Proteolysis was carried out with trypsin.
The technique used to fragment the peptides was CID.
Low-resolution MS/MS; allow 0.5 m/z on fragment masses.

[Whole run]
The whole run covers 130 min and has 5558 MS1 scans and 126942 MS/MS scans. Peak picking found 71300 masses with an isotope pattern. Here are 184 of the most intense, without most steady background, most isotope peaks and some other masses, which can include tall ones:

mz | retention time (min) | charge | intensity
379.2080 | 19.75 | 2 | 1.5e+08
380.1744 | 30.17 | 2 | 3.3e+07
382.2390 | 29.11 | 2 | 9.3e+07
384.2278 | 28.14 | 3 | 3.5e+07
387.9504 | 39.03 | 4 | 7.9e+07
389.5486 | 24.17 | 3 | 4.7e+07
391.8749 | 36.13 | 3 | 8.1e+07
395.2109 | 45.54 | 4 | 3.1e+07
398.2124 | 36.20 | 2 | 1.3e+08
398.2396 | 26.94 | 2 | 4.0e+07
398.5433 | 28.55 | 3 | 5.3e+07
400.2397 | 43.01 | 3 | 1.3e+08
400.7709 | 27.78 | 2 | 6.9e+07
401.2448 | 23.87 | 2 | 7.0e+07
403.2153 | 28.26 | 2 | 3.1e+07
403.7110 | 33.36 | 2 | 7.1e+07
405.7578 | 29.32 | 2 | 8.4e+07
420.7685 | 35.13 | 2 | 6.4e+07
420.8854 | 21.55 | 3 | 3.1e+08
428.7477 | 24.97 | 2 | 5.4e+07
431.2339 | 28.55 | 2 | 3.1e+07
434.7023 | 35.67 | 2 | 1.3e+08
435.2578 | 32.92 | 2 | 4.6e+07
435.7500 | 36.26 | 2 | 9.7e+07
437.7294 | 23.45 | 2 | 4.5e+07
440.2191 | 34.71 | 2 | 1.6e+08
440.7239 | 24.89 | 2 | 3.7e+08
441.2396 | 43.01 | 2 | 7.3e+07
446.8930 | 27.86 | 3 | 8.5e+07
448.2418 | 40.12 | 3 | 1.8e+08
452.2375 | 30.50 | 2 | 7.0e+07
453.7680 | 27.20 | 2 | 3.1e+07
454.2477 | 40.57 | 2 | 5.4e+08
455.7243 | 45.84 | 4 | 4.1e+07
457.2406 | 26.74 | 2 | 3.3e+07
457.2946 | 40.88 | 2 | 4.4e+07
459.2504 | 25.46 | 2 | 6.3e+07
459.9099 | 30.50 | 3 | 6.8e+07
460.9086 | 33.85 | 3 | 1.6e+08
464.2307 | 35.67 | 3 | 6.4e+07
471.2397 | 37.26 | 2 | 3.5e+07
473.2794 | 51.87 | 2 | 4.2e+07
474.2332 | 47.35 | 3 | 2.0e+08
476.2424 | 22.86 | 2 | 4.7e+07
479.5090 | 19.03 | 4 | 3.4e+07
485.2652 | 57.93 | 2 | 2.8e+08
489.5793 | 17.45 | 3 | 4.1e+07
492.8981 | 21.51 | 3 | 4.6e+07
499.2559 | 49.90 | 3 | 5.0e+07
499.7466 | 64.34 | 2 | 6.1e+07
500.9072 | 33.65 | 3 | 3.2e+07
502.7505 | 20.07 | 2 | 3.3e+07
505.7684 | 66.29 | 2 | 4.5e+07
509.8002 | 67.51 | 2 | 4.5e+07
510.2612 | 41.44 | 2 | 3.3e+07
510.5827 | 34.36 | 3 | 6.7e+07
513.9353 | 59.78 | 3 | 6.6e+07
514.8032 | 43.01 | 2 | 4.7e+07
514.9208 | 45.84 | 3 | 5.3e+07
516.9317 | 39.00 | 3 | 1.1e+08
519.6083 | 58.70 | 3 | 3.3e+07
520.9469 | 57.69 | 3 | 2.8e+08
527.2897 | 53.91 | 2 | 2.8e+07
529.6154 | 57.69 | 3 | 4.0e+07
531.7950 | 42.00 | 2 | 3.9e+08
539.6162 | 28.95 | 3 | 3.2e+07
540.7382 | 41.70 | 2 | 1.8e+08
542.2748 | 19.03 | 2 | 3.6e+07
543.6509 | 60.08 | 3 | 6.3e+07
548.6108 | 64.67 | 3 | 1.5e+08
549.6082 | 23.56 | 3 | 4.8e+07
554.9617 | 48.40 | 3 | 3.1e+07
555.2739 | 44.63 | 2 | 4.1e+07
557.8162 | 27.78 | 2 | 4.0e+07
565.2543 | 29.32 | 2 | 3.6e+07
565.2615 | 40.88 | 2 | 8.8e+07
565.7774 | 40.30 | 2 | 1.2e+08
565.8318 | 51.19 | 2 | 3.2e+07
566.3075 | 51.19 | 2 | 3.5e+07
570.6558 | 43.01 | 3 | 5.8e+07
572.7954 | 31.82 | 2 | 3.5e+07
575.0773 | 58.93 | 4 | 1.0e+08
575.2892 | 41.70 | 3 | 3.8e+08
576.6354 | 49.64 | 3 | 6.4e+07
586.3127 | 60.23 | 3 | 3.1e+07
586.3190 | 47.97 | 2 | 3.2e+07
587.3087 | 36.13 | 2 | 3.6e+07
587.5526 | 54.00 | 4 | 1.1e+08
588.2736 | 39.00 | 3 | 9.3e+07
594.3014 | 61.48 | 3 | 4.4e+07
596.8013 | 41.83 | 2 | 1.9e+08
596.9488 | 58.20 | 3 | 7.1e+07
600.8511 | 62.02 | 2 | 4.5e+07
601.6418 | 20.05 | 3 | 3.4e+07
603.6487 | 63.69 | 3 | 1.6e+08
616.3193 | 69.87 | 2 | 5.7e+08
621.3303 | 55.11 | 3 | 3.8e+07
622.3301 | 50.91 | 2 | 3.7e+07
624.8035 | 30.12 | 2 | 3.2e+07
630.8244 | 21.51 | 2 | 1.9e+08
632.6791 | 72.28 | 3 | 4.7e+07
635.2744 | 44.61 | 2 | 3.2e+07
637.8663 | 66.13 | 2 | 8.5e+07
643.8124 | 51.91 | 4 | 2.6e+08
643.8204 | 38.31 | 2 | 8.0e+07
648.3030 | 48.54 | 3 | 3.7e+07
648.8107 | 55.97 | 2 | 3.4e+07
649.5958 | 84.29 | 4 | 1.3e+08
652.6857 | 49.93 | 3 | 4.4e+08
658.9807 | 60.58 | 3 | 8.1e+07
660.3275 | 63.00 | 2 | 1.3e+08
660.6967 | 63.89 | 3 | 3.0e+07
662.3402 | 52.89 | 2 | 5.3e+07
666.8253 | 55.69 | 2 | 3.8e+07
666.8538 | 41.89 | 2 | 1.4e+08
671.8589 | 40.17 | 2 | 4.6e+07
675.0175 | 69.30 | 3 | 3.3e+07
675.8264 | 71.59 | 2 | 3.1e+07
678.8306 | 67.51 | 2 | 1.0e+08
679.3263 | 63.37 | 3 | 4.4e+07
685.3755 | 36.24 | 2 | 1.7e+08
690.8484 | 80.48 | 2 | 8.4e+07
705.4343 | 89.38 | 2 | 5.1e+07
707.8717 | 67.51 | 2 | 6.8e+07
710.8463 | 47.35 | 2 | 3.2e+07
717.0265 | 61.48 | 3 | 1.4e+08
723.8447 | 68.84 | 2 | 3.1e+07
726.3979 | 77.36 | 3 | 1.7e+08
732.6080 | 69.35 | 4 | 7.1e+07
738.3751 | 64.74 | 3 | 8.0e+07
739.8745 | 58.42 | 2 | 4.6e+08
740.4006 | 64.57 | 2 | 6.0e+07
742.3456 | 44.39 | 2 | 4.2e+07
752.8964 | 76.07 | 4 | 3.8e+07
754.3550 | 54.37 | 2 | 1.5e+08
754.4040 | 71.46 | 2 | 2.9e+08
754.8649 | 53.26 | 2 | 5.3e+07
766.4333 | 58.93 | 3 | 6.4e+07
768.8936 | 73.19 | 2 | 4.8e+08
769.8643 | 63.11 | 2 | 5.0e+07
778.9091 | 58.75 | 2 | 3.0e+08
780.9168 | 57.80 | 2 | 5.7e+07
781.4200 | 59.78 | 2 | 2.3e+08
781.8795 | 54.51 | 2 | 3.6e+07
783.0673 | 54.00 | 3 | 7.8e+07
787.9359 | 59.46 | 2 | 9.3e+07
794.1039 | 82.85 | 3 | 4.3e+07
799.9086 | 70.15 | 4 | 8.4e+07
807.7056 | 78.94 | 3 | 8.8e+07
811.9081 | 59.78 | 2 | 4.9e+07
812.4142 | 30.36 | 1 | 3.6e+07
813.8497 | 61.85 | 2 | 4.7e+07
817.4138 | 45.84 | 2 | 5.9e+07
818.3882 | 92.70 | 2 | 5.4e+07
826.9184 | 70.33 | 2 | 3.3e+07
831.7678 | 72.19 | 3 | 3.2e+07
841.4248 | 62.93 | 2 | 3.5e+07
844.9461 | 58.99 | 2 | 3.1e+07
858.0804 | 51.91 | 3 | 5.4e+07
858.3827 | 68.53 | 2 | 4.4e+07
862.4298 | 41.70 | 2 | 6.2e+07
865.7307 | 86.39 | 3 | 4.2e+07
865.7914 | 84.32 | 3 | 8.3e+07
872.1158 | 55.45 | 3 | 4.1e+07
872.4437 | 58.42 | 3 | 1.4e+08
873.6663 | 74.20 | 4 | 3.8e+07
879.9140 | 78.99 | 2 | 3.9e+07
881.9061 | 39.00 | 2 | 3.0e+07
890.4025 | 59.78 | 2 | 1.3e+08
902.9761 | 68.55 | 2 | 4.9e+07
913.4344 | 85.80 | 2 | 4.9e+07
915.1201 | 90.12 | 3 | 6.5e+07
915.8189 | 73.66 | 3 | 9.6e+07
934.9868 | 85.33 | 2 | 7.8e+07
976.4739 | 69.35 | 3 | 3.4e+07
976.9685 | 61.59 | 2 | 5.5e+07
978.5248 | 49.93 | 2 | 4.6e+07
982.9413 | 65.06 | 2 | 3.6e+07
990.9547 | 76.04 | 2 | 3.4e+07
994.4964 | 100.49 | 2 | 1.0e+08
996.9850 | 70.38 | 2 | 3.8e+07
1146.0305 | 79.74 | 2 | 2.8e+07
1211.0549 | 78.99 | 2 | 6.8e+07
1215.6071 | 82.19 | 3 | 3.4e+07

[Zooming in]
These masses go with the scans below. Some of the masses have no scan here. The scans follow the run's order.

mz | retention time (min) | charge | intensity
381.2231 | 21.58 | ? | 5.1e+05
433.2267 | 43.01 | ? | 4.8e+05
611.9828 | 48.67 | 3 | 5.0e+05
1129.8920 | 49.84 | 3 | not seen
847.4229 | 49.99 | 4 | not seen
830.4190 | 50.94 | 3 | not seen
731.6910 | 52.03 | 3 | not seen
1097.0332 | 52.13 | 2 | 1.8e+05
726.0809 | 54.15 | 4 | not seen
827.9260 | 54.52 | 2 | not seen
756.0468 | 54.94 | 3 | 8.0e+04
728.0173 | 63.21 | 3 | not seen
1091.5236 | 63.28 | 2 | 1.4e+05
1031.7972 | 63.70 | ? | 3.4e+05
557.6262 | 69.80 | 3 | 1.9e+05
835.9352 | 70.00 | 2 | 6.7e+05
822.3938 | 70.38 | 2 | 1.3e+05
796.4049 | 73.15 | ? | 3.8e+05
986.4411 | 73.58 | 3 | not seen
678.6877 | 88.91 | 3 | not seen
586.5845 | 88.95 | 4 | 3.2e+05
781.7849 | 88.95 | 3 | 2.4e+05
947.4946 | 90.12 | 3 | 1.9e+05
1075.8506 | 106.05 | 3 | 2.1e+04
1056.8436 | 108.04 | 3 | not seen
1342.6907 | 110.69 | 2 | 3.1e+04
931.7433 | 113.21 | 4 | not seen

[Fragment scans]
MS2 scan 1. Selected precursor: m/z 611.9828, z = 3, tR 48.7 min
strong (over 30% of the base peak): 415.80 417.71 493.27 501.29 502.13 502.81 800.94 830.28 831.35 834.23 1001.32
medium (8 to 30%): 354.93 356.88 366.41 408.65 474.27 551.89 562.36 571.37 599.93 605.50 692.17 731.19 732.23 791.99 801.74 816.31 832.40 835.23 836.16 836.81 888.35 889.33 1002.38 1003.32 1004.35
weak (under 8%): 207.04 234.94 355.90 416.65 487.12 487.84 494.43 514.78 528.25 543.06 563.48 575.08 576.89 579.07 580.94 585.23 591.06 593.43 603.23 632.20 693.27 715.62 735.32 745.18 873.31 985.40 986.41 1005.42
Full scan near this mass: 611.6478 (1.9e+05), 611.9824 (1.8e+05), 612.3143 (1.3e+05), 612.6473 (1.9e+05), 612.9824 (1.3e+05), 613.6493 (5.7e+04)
Marked peaks: b8++ 415.80; y9-H2O++ 493.27; y9++ 502.13; b10++ 514.78; y10++ 551.89; b11-H2O++ 562.36; b11++ 571.37; b6 632.20; y6 692.17; y6 13C 693.27; b7 731.19; b7 13C 732.23; b8 830.28; b8 13C 831.35; y9 1003.32; y9 13C 1004.35
Candidate: KGESVMVVPTLSEEEAK via the M+1 peak - very likely

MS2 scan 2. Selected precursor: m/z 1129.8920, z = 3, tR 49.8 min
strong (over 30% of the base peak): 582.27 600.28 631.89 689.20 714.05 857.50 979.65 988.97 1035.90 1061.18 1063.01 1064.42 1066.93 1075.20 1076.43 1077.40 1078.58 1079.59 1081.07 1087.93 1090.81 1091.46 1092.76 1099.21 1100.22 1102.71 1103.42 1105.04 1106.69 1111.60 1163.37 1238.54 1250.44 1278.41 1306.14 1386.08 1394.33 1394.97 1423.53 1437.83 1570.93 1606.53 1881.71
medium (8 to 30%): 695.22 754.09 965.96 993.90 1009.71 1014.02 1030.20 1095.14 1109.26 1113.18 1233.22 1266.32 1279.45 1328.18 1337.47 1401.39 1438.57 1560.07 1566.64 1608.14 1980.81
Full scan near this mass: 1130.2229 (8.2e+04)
Marked peaks: y10++ or y5-H2O 582.27; y5 600.28; y6 714.05; y19++ 1075.20; y9 1076.43; y9 13C 1077.40; b11 1091.46; y10 1163.37; y22++ 1233.22; b12 1238.54; y11 1278.41; y11 13C 1279.45; b25-H2O++ 1328.18; b25++ 1337.47; b26++ 1394.33; b14 1437.83; b30++ 1606.53; b18 1881.71; b19 1980.81
Candidate: RLLGPQNAAAVFQAQNSDVQDSPQHNPEQAR via the M+1 peak - very likely

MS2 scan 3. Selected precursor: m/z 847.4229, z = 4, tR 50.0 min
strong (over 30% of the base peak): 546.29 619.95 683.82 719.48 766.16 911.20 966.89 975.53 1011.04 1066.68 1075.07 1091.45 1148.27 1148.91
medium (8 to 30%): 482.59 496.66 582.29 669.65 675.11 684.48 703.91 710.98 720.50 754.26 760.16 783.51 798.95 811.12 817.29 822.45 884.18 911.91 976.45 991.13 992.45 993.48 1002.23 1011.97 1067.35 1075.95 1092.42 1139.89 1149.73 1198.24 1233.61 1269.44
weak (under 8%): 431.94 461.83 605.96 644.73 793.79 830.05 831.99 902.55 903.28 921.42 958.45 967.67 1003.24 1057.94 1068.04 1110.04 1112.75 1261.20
Marked peaks: b11++ 546.29; y5-H2O or y10++ 582.29; b12++ 619.95; b13++ 683.82; y12++ 703.91; b14++ 719.48; y20+++ 766.16; b15++ 783.51; y14++ 811.12; a8 822.45; b17++ 884.18; y16++ 911.20; b9 921.42; y17++ 975.53; b19++ 991.13; b10 992.45; y28+++ or y18-H2O++ 1002.23; y18++ 1011.04; y19++ 1075.07; b11 1091.45; b11 13C 1092.42; b21++ 1112.75; y20++ 1148.91; y21++ 1198.24; y22++ 1233.61; y23++ 1269.44
Candidate: RLLGPQNAAAVFQAQNSDVQDSPQHNPEQAR - very likely

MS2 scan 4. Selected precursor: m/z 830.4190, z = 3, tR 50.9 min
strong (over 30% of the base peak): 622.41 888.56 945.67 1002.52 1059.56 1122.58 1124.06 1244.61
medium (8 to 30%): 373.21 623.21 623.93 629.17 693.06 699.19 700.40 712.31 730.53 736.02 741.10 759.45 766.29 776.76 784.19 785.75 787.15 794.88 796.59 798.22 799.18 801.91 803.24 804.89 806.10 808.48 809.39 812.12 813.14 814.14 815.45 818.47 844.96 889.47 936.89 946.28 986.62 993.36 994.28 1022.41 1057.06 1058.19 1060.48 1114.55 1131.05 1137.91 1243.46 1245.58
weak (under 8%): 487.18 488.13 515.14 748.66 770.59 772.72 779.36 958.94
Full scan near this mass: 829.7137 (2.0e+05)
Marked peaks: b9++ 515.14; y6-H2O 712.31; y6 730.53; b16++ 936.89; y18++ 1059.56; y19++ 1124.06; b11 1244.61
Candidate: LEERMLSAVSQQVQC(+57.02)IQ(+0.98)EALR - toss-up; LEERMLSAVSQQVQ(+0.98)C(+57.02)IQEALR - toss-up; LEERMLSAVSQQ(+0.98)VQC(+57.02)IQEALR - long shot; LEERMLSAVSQ(+0.98)QVQC(+57.02)IQEALR - long shot
These differ only in where the modification sits.

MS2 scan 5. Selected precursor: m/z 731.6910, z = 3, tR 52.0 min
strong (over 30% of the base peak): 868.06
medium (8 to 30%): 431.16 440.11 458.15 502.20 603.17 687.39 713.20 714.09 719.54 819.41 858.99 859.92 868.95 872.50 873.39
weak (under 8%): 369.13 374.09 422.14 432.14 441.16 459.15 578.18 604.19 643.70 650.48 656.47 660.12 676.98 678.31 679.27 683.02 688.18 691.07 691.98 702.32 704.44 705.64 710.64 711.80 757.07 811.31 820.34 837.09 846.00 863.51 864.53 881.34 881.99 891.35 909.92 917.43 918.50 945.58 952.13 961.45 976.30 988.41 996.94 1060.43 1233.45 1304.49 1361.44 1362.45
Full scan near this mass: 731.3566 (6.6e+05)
Marked peaks: y3 374.09; y4 431.16; y4 13C 432.14; b5-H2O 440.11; b5-H2O 13C 441.16; b5 458.15; b5 13C 459.15; y5 502.20; y6 603.17; y6 13C 604.19; b14-H2O++ 678.31; b14++ 687.39; y8 or y16++ 819.41; b17++ 846.00; y17-H2O++ 858.99; y17++ 868.06; b18-H2O++ 872.50; b18++ 881.34; b19++ 909.92; y18++ 917.43; b20++ 945.58
Candidate: SLASVPQQ(+0.98)NGFSGVSETAGAQR via the M+1 peak - toss-up; SLASVPQ(+0.98)QNGFSGVSETAGAQR via the M+1 peak - long shot

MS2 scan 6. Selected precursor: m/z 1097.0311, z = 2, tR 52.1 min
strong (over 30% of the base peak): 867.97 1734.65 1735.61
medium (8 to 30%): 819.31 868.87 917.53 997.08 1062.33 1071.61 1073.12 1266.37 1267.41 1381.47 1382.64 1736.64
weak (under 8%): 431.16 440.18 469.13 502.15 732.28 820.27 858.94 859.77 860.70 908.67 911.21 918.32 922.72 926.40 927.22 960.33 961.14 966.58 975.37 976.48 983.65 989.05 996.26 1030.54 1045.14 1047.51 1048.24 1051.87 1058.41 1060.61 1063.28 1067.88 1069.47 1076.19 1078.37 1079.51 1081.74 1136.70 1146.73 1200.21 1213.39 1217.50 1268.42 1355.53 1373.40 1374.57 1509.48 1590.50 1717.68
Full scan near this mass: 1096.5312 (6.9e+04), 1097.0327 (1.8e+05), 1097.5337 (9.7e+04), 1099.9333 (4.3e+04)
Marked peaks: y4 431.16; b5-H2O 440.18; y5 502.15; y7 732.28; y8 819.31; y17++ 867.97; y18++ 917.53; y9 918.32; b9 926.40; b9 13C 927.22; y10 975.37; y10 13C 976.48; y11 1062.33; y11 13C 1063.28; b12 1217.50; y13 1266.37; y13 13C 1267.41; b14-H2O 1355.53; b14 1373.40; b14 13C 1374.57; y14 1381.47; y14 13C 1382.64; y15 1509.48; y17-NH3 1717.68; y17 1734.65; y17 13C 1735.61
Candidate: SLASVPQQN(+0.98)GFSGVSETAGAQR via the M+1 peak - very likely

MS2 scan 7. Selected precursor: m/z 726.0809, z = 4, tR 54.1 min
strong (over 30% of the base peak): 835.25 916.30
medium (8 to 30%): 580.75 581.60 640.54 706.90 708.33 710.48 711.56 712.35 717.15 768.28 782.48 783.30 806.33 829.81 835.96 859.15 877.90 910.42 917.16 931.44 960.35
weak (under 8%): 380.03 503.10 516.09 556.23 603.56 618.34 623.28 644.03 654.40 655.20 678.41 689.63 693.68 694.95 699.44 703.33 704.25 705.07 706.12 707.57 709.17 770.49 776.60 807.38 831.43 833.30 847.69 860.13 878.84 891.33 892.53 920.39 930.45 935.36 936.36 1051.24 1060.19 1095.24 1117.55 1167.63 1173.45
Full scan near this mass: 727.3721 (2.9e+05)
Marked peaks: b7 556.23; y16+++ 640.54; y18+++ 706.90; y6 711.56; y7 768.28; y21+++ 782.48; y22+++ 806.33; y23+++ 835.25; y24+++ 859.15; y25+++ 877.90; b19++ 892.53; y26+++ 916.30; y8 931.44; y16++ 960.35; y9 1117.55
Candidate: GPN(+0.98)GASAGVAAQHSQC(+57.02)FAAWYGHC(+57.02)PGLK via the M+1 peak - very likely

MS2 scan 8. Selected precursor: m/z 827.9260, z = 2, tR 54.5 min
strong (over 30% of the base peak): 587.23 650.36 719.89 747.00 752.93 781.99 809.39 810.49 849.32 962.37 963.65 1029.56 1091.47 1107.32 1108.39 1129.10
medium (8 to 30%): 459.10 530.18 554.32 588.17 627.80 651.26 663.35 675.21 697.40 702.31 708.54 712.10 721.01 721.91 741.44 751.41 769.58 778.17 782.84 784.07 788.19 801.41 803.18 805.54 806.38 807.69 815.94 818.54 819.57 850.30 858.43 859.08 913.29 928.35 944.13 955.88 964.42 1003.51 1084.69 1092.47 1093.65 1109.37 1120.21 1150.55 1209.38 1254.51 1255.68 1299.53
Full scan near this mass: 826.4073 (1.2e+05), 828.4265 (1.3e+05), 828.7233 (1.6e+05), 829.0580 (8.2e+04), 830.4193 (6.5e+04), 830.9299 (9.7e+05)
Marked peaks: y4 459.10; y5 587.23; y5 13C 588.17; y11++ 663.35; b6-H2O 675.21; y6 702.31; y12++ 719.89; b7-H2O 788.19; b7 806.38; y7 849.32; y7 13C 850.30; y8 962.37; y9 1091.47; y9 13C 1092.47; y10 1254.51; y10 13C 1255.68
Candidate: SELAYEIFDKGQVR - near certain

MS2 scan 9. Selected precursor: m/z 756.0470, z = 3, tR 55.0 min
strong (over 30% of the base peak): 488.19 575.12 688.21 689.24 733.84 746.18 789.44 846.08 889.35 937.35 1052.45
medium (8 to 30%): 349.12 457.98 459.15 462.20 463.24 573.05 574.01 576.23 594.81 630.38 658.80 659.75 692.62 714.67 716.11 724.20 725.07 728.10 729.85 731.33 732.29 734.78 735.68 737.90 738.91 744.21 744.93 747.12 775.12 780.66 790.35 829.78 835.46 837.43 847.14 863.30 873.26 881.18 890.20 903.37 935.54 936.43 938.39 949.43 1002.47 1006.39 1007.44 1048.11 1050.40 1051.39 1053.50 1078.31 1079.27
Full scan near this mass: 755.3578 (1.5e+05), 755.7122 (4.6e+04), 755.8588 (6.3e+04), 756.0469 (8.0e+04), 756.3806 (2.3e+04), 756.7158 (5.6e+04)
Marked peaks: b5 462.20; y4 488.19; y5 575.12; y5 13C 576.23; b12++ 594.81; b13++ 630.38; b14++ 658.80; y6 688.21; b15++ 716.11; y14++ 746.18; b16++ 789.44; y7 835.46; b17++ 846.08; b18++ 889.35; y8 949.43; y9 1006.39; y9 13C 1007.44; y20++ 1048.11
Candidate: VAGHPDVVIN(+0.98)NAAGNFISPSER via the M+1 peak - very likely

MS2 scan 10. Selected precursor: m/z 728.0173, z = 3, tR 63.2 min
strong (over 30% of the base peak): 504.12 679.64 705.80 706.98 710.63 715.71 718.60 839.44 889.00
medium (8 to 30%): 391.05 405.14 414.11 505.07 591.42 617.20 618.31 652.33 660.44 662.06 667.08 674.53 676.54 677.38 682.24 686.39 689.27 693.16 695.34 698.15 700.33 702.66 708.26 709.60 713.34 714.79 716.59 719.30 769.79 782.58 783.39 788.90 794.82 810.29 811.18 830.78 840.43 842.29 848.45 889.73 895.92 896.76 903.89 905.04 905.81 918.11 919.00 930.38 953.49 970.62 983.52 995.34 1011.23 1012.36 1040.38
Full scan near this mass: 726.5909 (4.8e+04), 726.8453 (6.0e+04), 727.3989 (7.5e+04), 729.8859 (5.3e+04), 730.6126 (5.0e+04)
Marked peaks: b3 391.05; y3 405.14; y4 or b4 504.12; y5 617.20; y11++ 674.53; y12++ 702.66; y14++ 788.90; y15++ or b15++ 839.44; b16++ 889.00; y16++ 895.92; y8 930.38; b17++ 953.49
Candidate: YQVITN(+0.98)GGQC(+57.02)EAELIVEEK via the M+1 peak - very likely

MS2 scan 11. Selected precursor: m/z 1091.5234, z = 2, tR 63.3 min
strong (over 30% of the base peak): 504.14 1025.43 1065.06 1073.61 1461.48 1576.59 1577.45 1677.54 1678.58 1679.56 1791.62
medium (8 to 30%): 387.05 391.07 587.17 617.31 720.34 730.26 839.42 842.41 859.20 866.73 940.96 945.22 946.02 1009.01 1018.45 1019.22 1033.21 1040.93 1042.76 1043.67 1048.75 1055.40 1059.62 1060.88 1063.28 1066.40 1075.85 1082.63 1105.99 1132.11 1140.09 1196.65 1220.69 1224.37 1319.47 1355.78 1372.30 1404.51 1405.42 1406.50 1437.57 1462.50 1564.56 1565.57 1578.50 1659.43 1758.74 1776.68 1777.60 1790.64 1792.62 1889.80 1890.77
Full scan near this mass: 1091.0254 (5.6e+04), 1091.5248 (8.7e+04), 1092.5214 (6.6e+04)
Marked peaks: y3-H2O 387.05; b3 391.07; b4 or y4 504.14; b5-H2O 587.17; y5 617.31; y6 730.26; y15++ 839.42; y7 859.20; b9-NH3 or y17++ 945.22; y12 1404.51; y12 13C 1405.42; y13 1461.48; y13 13C 1462.50; b14 1564.56; b14 13C 1565.57; y14 1576.59; y14 13C 1577.45; y15 1677.54; y15 13C 1678.58; b16-H2O 1758.74; b16 1776.68; b16 13C 1777.60; y16 1790.64; y16 13C 1791.62; y17 1889.80; y17 13C 1890.77
Candidate: YQVITN(+0.98)GGQC(+57.02)EAELIVEEK via the M+1 peak - very likely

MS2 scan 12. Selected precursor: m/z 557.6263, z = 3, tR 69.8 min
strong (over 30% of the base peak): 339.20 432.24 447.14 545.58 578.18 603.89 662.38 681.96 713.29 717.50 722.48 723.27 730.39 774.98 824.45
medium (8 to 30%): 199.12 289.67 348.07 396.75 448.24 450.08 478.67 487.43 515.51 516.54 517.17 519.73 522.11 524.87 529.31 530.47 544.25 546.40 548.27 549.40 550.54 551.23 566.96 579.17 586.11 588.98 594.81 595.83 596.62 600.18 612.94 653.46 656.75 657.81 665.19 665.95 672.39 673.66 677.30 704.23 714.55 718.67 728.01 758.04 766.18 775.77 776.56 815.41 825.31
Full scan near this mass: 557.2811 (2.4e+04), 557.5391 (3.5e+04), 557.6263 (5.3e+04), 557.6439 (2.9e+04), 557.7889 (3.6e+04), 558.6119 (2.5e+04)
Marked peaks: y4 348.07; y5 447.14; y5 13C 448.24; b9++ 519.73; b11-H2O++ 603.89; b11++ 612.94; b12++ 662.38; y13++ 665.19; b13-H2O++ 681.96; y8 704.23
Candidate: ELVGYYIEASVVGSGK - very likely

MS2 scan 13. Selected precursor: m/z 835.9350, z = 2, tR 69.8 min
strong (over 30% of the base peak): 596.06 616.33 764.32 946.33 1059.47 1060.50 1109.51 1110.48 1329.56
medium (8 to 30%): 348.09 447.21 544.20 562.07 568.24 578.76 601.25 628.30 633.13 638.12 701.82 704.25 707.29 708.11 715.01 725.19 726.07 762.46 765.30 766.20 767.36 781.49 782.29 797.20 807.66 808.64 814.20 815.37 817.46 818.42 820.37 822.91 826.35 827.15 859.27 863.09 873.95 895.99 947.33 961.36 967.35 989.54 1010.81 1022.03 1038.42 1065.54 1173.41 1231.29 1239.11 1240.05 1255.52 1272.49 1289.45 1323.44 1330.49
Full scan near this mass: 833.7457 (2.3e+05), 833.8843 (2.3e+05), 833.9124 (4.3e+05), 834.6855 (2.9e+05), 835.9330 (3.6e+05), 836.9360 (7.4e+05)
The same neutral mass as scan 12, in a different charge state and at about the same time. Shared peaks include that scan's y4, y5 and y8.
Marked peaks: y4 348.09; y5 447.21; b5-H2O 544.20; b5 562.07; y7 633.13; y8 704.25; b6-H2O 707.29; b6 725.19; b7-H2O 820.37; y10 946.33; y10 13C 947.33; b8 967.35; b9 1038.42; y11 1109.51; y11 13C 1110.48; y12-NH3 1255.52; y12 1272.49; b12 1323.44; y13 1329.56; y13 13C 1330.49
Candidate: ELVGYYIEASVVGSGK - near certain

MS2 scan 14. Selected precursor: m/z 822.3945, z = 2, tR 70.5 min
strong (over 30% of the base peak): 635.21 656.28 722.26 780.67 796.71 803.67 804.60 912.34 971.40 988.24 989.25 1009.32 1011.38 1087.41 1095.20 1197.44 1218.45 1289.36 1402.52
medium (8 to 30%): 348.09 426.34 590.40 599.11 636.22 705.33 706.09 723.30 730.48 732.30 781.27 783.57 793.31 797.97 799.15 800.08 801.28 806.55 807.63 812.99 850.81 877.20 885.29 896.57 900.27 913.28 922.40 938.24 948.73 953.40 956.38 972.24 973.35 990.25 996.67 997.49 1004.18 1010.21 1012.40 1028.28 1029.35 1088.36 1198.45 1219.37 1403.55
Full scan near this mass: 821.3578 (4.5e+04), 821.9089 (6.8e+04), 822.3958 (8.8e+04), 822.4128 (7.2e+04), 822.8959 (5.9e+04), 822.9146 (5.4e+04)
Marked peaks: y5 635.21; y5 13C 636.22; b6 656.28; y6 722.26; y6 13C 723.30; y7 885.29; b8 922.40; y8 988.24; y8 13C 989.25; b9 1009.32; b9 13C 1010.21; y9 1087.41; y9 13C 1088.36; y10 1218.45; y10 13C 1219.37; y11 1289.36; y12 1402.52; y12 13C 1403.55
Candidate: IQLAMVCYSPDFEK - near certain

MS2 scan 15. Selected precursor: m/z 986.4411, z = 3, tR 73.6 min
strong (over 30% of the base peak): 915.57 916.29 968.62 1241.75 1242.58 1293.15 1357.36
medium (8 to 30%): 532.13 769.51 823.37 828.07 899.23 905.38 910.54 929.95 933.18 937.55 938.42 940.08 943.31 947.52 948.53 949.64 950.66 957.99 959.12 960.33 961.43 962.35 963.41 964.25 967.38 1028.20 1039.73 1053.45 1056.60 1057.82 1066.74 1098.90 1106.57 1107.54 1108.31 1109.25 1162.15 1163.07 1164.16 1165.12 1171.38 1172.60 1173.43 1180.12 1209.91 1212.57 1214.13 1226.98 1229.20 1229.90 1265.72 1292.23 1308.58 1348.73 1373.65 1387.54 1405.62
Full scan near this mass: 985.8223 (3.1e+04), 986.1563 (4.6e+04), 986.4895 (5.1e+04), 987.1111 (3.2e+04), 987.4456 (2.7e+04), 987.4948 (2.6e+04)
Marked peaks: y15++ or b15++ 929.95; y8-NH3 967.38; y19++ 1172.60; y10 1212.57; y20++ 1229.20; y21++ 1293.15; y22++ 1357.36
Candidate: LMQQLQDLEECREELDADEYEETK - likely

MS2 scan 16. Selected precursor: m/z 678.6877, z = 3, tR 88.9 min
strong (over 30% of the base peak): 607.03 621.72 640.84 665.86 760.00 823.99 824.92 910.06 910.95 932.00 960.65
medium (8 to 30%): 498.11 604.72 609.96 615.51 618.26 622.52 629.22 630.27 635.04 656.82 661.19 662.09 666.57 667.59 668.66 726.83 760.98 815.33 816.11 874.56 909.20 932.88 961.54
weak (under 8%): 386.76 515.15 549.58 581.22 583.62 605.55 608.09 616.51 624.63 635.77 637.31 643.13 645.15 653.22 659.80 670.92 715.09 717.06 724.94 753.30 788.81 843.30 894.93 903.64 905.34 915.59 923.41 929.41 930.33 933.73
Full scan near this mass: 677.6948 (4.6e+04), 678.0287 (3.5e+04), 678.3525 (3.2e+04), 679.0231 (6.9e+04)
Marked peaks: y4 or b5-NH3 498.11; b5 515.15; y11++ 618.26; y17+++ 621.72; y5 629.22; y5 13C 630.27; y18+++ 640.84; y14++ 760.00; y15++ 823.99; y16++ 874.56; y17++ 932.00; y18++ 960.65
Candidate: LGN(+0.98)TQGIISAFSTIMSVHR via the M+1 peak - very likely

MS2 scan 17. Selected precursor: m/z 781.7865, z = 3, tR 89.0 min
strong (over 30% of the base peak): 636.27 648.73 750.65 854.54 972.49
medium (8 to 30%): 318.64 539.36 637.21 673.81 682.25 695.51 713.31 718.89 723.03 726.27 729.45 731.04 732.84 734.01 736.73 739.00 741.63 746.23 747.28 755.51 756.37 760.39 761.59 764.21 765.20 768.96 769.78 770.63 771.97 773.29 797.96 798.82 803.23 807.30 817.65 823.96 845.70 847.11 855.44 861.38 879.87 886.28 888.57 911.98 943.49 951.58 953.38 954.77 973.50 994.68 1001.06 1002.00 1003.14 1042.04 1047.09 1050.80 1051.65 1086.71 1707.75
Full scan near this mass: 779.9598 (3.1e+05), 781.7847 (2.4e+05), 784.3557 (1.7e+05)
Marked peaks: y5 539.36; y6 636.27; y6 13C 637.21; b15++ 713.31; b16-H2O++ 760.39; b17++ 797.96; y17++ or b18-H2O++ 845.70; b18++ 854.54; b20++ 951.58; b10 953.38; b18 1707.75
Candidate: LATLAALDALAQSQGLGLPPPAVR - very likely

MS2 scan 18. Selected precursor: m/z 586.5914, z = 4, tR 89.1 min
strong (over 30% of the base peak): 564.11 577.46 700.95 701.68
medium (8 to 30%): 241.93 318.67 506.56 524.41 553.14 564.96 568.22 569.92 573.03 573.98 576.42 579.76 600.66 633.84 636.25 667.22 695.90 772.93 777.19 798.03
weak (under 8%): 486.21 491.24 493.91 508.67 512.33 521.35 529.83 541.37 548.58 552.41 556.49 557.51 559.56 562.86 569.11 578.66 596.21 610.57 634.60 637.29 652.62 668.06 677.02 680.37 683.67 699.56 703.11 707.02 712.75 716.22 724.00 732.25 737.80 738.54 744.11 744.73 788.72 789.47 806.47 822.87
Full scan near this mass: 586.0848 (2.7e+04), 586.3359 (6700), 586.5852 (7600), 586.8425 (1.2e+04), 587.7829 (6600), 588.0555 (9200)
Marked peaks: b6 541.37; y11++ 553.14; y6 636.25; y6 13C 637.29; y14++ 695.90; b17++ 798.03; y8 806.47
Candidate: LATLAALDALAQSQGLGLPPPAVR - very likely

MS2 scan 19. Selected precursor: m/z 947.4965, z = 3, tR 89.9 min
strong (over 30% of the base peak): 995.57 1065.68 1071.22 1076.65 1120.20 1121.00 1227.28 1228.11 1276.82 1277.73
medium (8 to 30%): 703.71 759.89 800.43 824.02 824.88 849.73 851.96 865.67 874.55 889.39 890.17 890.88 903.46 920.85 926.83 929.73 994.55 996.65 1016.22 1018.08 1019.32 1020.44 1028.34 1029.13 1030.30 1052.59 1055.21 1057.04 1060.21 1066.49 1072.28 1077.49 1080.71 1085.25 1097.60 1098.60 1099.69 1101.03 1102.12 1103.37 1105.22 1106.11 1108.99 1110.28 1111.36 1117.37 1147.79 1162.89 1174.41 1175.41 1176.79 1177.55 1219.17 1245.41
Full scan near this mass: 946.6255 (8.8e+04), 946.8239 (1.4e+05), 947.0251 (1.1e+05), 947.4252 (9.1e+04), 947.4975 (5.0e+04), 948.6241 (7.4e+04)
Marked peaks: no ion series assigned
Candidate: no reliable match

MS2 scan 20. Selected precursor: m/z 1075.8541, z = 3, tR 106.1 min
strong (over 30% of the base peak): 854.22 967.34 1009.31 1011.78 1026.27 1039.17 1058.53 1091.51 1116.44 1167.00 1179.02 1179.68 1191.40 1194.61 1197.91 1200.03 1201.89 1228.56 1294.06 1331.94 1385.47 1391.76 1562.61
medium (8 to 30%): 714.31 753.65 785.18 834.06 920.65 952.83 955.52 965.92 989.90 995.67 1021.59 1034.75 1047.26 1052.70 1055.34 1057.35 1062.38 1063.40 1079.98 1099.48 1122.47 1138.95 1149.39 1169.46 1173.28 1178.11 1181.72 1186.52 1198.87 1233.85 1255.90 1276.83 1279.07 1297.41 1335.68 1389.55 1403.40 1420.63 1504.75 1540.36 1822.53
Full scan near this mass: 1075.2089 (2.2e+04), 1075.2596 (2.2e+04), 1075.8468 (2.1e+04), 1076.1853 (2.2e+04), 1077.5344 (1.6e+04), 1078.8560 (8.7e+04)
Marked peaks: y7 854.22; y8 955.52; y17++ 967.34; b10-NH3 1091.51; y20++ 1116.44; y21++ 1173.28; b11 1179.68; b22++ 1186.52; y23++ 1279.07; y24++ 1335.68; y12 1403.40; b13 1420.63; b28++ 1540.36; b15 1562.61
Candidate: VIITEIDPINALQAAMEGYEVTTMDEAC(+57.02)K - very likely

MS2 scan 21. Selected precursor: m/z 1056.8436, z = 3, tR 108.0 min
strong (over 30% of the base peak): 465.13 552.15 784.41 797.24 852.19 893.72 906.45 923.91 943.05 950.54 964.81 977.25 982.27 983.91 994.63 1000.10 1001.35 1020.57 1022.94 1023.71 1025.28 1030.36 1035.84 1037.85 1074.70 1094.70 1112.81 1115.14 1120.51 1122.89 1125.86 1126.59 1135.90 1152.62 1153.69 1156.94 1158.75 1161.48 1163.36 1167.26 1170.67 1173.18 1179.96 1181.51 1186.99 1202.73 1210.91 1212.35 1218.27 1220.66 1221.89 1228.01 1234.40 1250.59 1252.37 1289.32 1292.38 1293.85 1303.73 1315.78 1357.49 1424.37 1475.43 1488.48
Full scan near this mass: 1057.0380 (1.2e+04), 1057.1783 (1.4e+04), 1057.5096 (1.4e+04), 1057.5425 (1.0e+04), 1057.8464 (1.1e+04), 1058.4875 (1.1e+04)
Compared with scan 20, the neutral mass is about 57.03 Da lighter. Shared peaks include that scan's b22++. Moved by the same mass, divided by the ion's charge: that scan's y7 to 797.24, y23++ to 1250.59.
Marked peaks: b7 784.41; y7 797.24; b9 994.63; y10 1126.59; b22++ 1186.99; y23++ 1250.59; y11 1289.32; y13 1475.43
Candidate: VIITEIDPINALQAAMEGYEVTTMDEACK - likely

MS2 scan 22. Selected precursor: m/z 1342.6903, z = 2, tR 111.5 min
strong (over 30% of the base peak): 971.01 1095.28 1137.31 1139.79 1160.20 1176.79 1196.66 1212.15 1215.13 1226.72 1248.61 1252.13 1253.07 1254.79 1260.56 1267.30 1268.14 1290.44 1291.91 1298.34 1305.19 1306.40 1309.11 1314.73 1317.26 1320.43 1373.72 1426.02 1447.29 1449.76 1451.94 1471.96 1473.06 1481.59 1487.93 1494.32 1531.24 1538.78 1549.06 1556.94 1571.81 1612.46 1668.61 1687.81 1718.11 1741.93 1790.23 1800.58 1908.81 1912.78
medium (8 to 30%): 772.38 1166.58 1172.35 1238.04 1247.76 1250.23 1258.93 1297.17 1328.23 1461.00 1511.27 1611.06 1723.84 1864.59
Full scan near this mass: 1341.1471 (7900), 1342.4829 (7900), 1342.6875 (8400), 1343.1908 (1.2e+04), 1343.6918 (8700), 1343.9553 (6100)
Marked peaks: b7 772.38; y23++ 1212.15; b16 1723.84; y18 1912.78
Candidate: FNIQGLVIIGGFEAYTGGLELMEGR - toss-up

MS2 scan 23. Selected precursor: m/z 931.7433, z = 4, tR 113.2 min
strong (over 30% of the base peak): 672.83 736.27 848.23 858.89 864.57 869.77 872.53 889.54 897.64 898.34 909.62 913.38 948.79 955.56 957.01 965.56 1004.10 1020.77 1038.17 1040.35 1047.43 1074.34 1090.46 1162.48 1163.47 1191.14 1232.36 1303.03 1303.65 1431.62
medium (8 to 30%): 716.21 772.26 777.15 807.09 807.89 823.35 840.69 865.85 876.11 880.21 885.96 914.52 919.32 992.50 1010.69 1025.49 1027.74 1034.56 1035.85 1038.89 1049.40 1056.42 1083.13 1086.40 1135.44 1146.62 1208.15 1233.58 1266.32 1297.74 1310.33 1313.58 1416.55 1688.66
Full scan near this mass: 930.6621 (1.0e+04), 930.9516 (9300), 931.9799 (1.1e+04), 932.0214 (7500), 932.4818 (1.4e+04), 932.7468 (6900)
Marked peaks: b18++ 965.56; a9 992.50; b19++ 1047.43; b20++ 1090.46; b22++ 1191.14; y24++ 1303.03; y13 1431.62
Candidate: AHLNDLENIVPFLGIGLLYSLSGPDLSTALMHFR - toss-up

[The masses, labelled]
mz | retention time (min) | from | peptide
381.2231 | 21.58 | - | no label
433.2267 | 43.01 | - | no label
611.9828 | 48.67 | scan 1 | KGESVMVVPTLSEEEAK via the M+1 peak
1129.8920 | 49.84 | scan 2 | RLLGPQNAAAVFQAQNSDVQDSPQHNPEQAR via the M+1 peak
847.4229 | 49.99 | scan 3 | RLLGPQNAAAVFQAQNSDVQDSPQHNPEQAR
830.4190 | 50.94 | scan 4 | LEERMLSAVSQQVQC(+57.02)IQ(+0.98)EALR (site uncertain)
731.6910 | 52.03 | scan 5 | SLASVPQQ(+0.98)NGFSGVSETAGAQR via the M+1 peak (uncertain)
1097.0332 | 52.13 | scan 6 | SLASVPQQN(+0.98)GFSGVSETAGAQR via the M+1 peak
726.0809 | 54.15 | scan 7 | GPN(+0.98)GASAGVAAQHSQC(+57.02)FAAWYGHC(+57.02)PGLK via the M+1 peak
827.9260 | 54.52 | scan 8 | SELAYEIFDKGQVR
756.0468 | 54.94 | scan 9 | VAGHPDVVIN(+0.98)NAAGNFISPSER via the M+1 peak
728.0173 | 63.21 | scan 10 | YQVITN(+0.98)GGQC(+57.02)EAELIVEEK via the M+1 peak
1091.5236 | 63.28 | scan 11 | YQVITN(+0.98)GGQC(+57.02)EAELIVEEK via the M+1 peak
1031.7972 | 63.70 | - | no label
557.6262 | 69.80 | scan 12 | ELVGYYIEASVVGSGK
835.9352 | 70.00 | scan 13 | ELVGYYIEASVVGSGK
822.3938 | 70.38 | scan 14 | IQLAMVCYSPDFEK
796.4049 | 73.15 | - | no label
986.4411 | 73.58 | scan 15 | LMQQLQDLEECREELDADEYEETK (uncertain)
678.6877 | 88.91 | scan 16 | LGN(+0.98)TQGIISAFSTIMSVHR via the M+1 peak
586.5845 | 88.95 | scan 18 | LATLAALDALAQSQGLGLPPPAVR
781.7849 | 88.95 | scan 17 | LATLAALDALAQSQGLGLPPPAVR
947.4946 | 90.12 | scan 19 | no label
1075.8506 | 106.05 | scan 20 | VIITEIDPINALQAAMEGYEVTTMDEAC(+57.02)K
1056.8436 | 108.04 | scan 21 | VIITEIDPINALQAAMEGYEVTTMDEACK (uncertain)
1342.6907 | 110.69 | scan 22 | FNIQGLVIIGGFEAYTGGLELMEGR (uncertain)
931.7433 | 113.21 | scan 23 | AHLNDLENIVPFLGIGLLYSLSGPDLSTALMHFR (uncertain)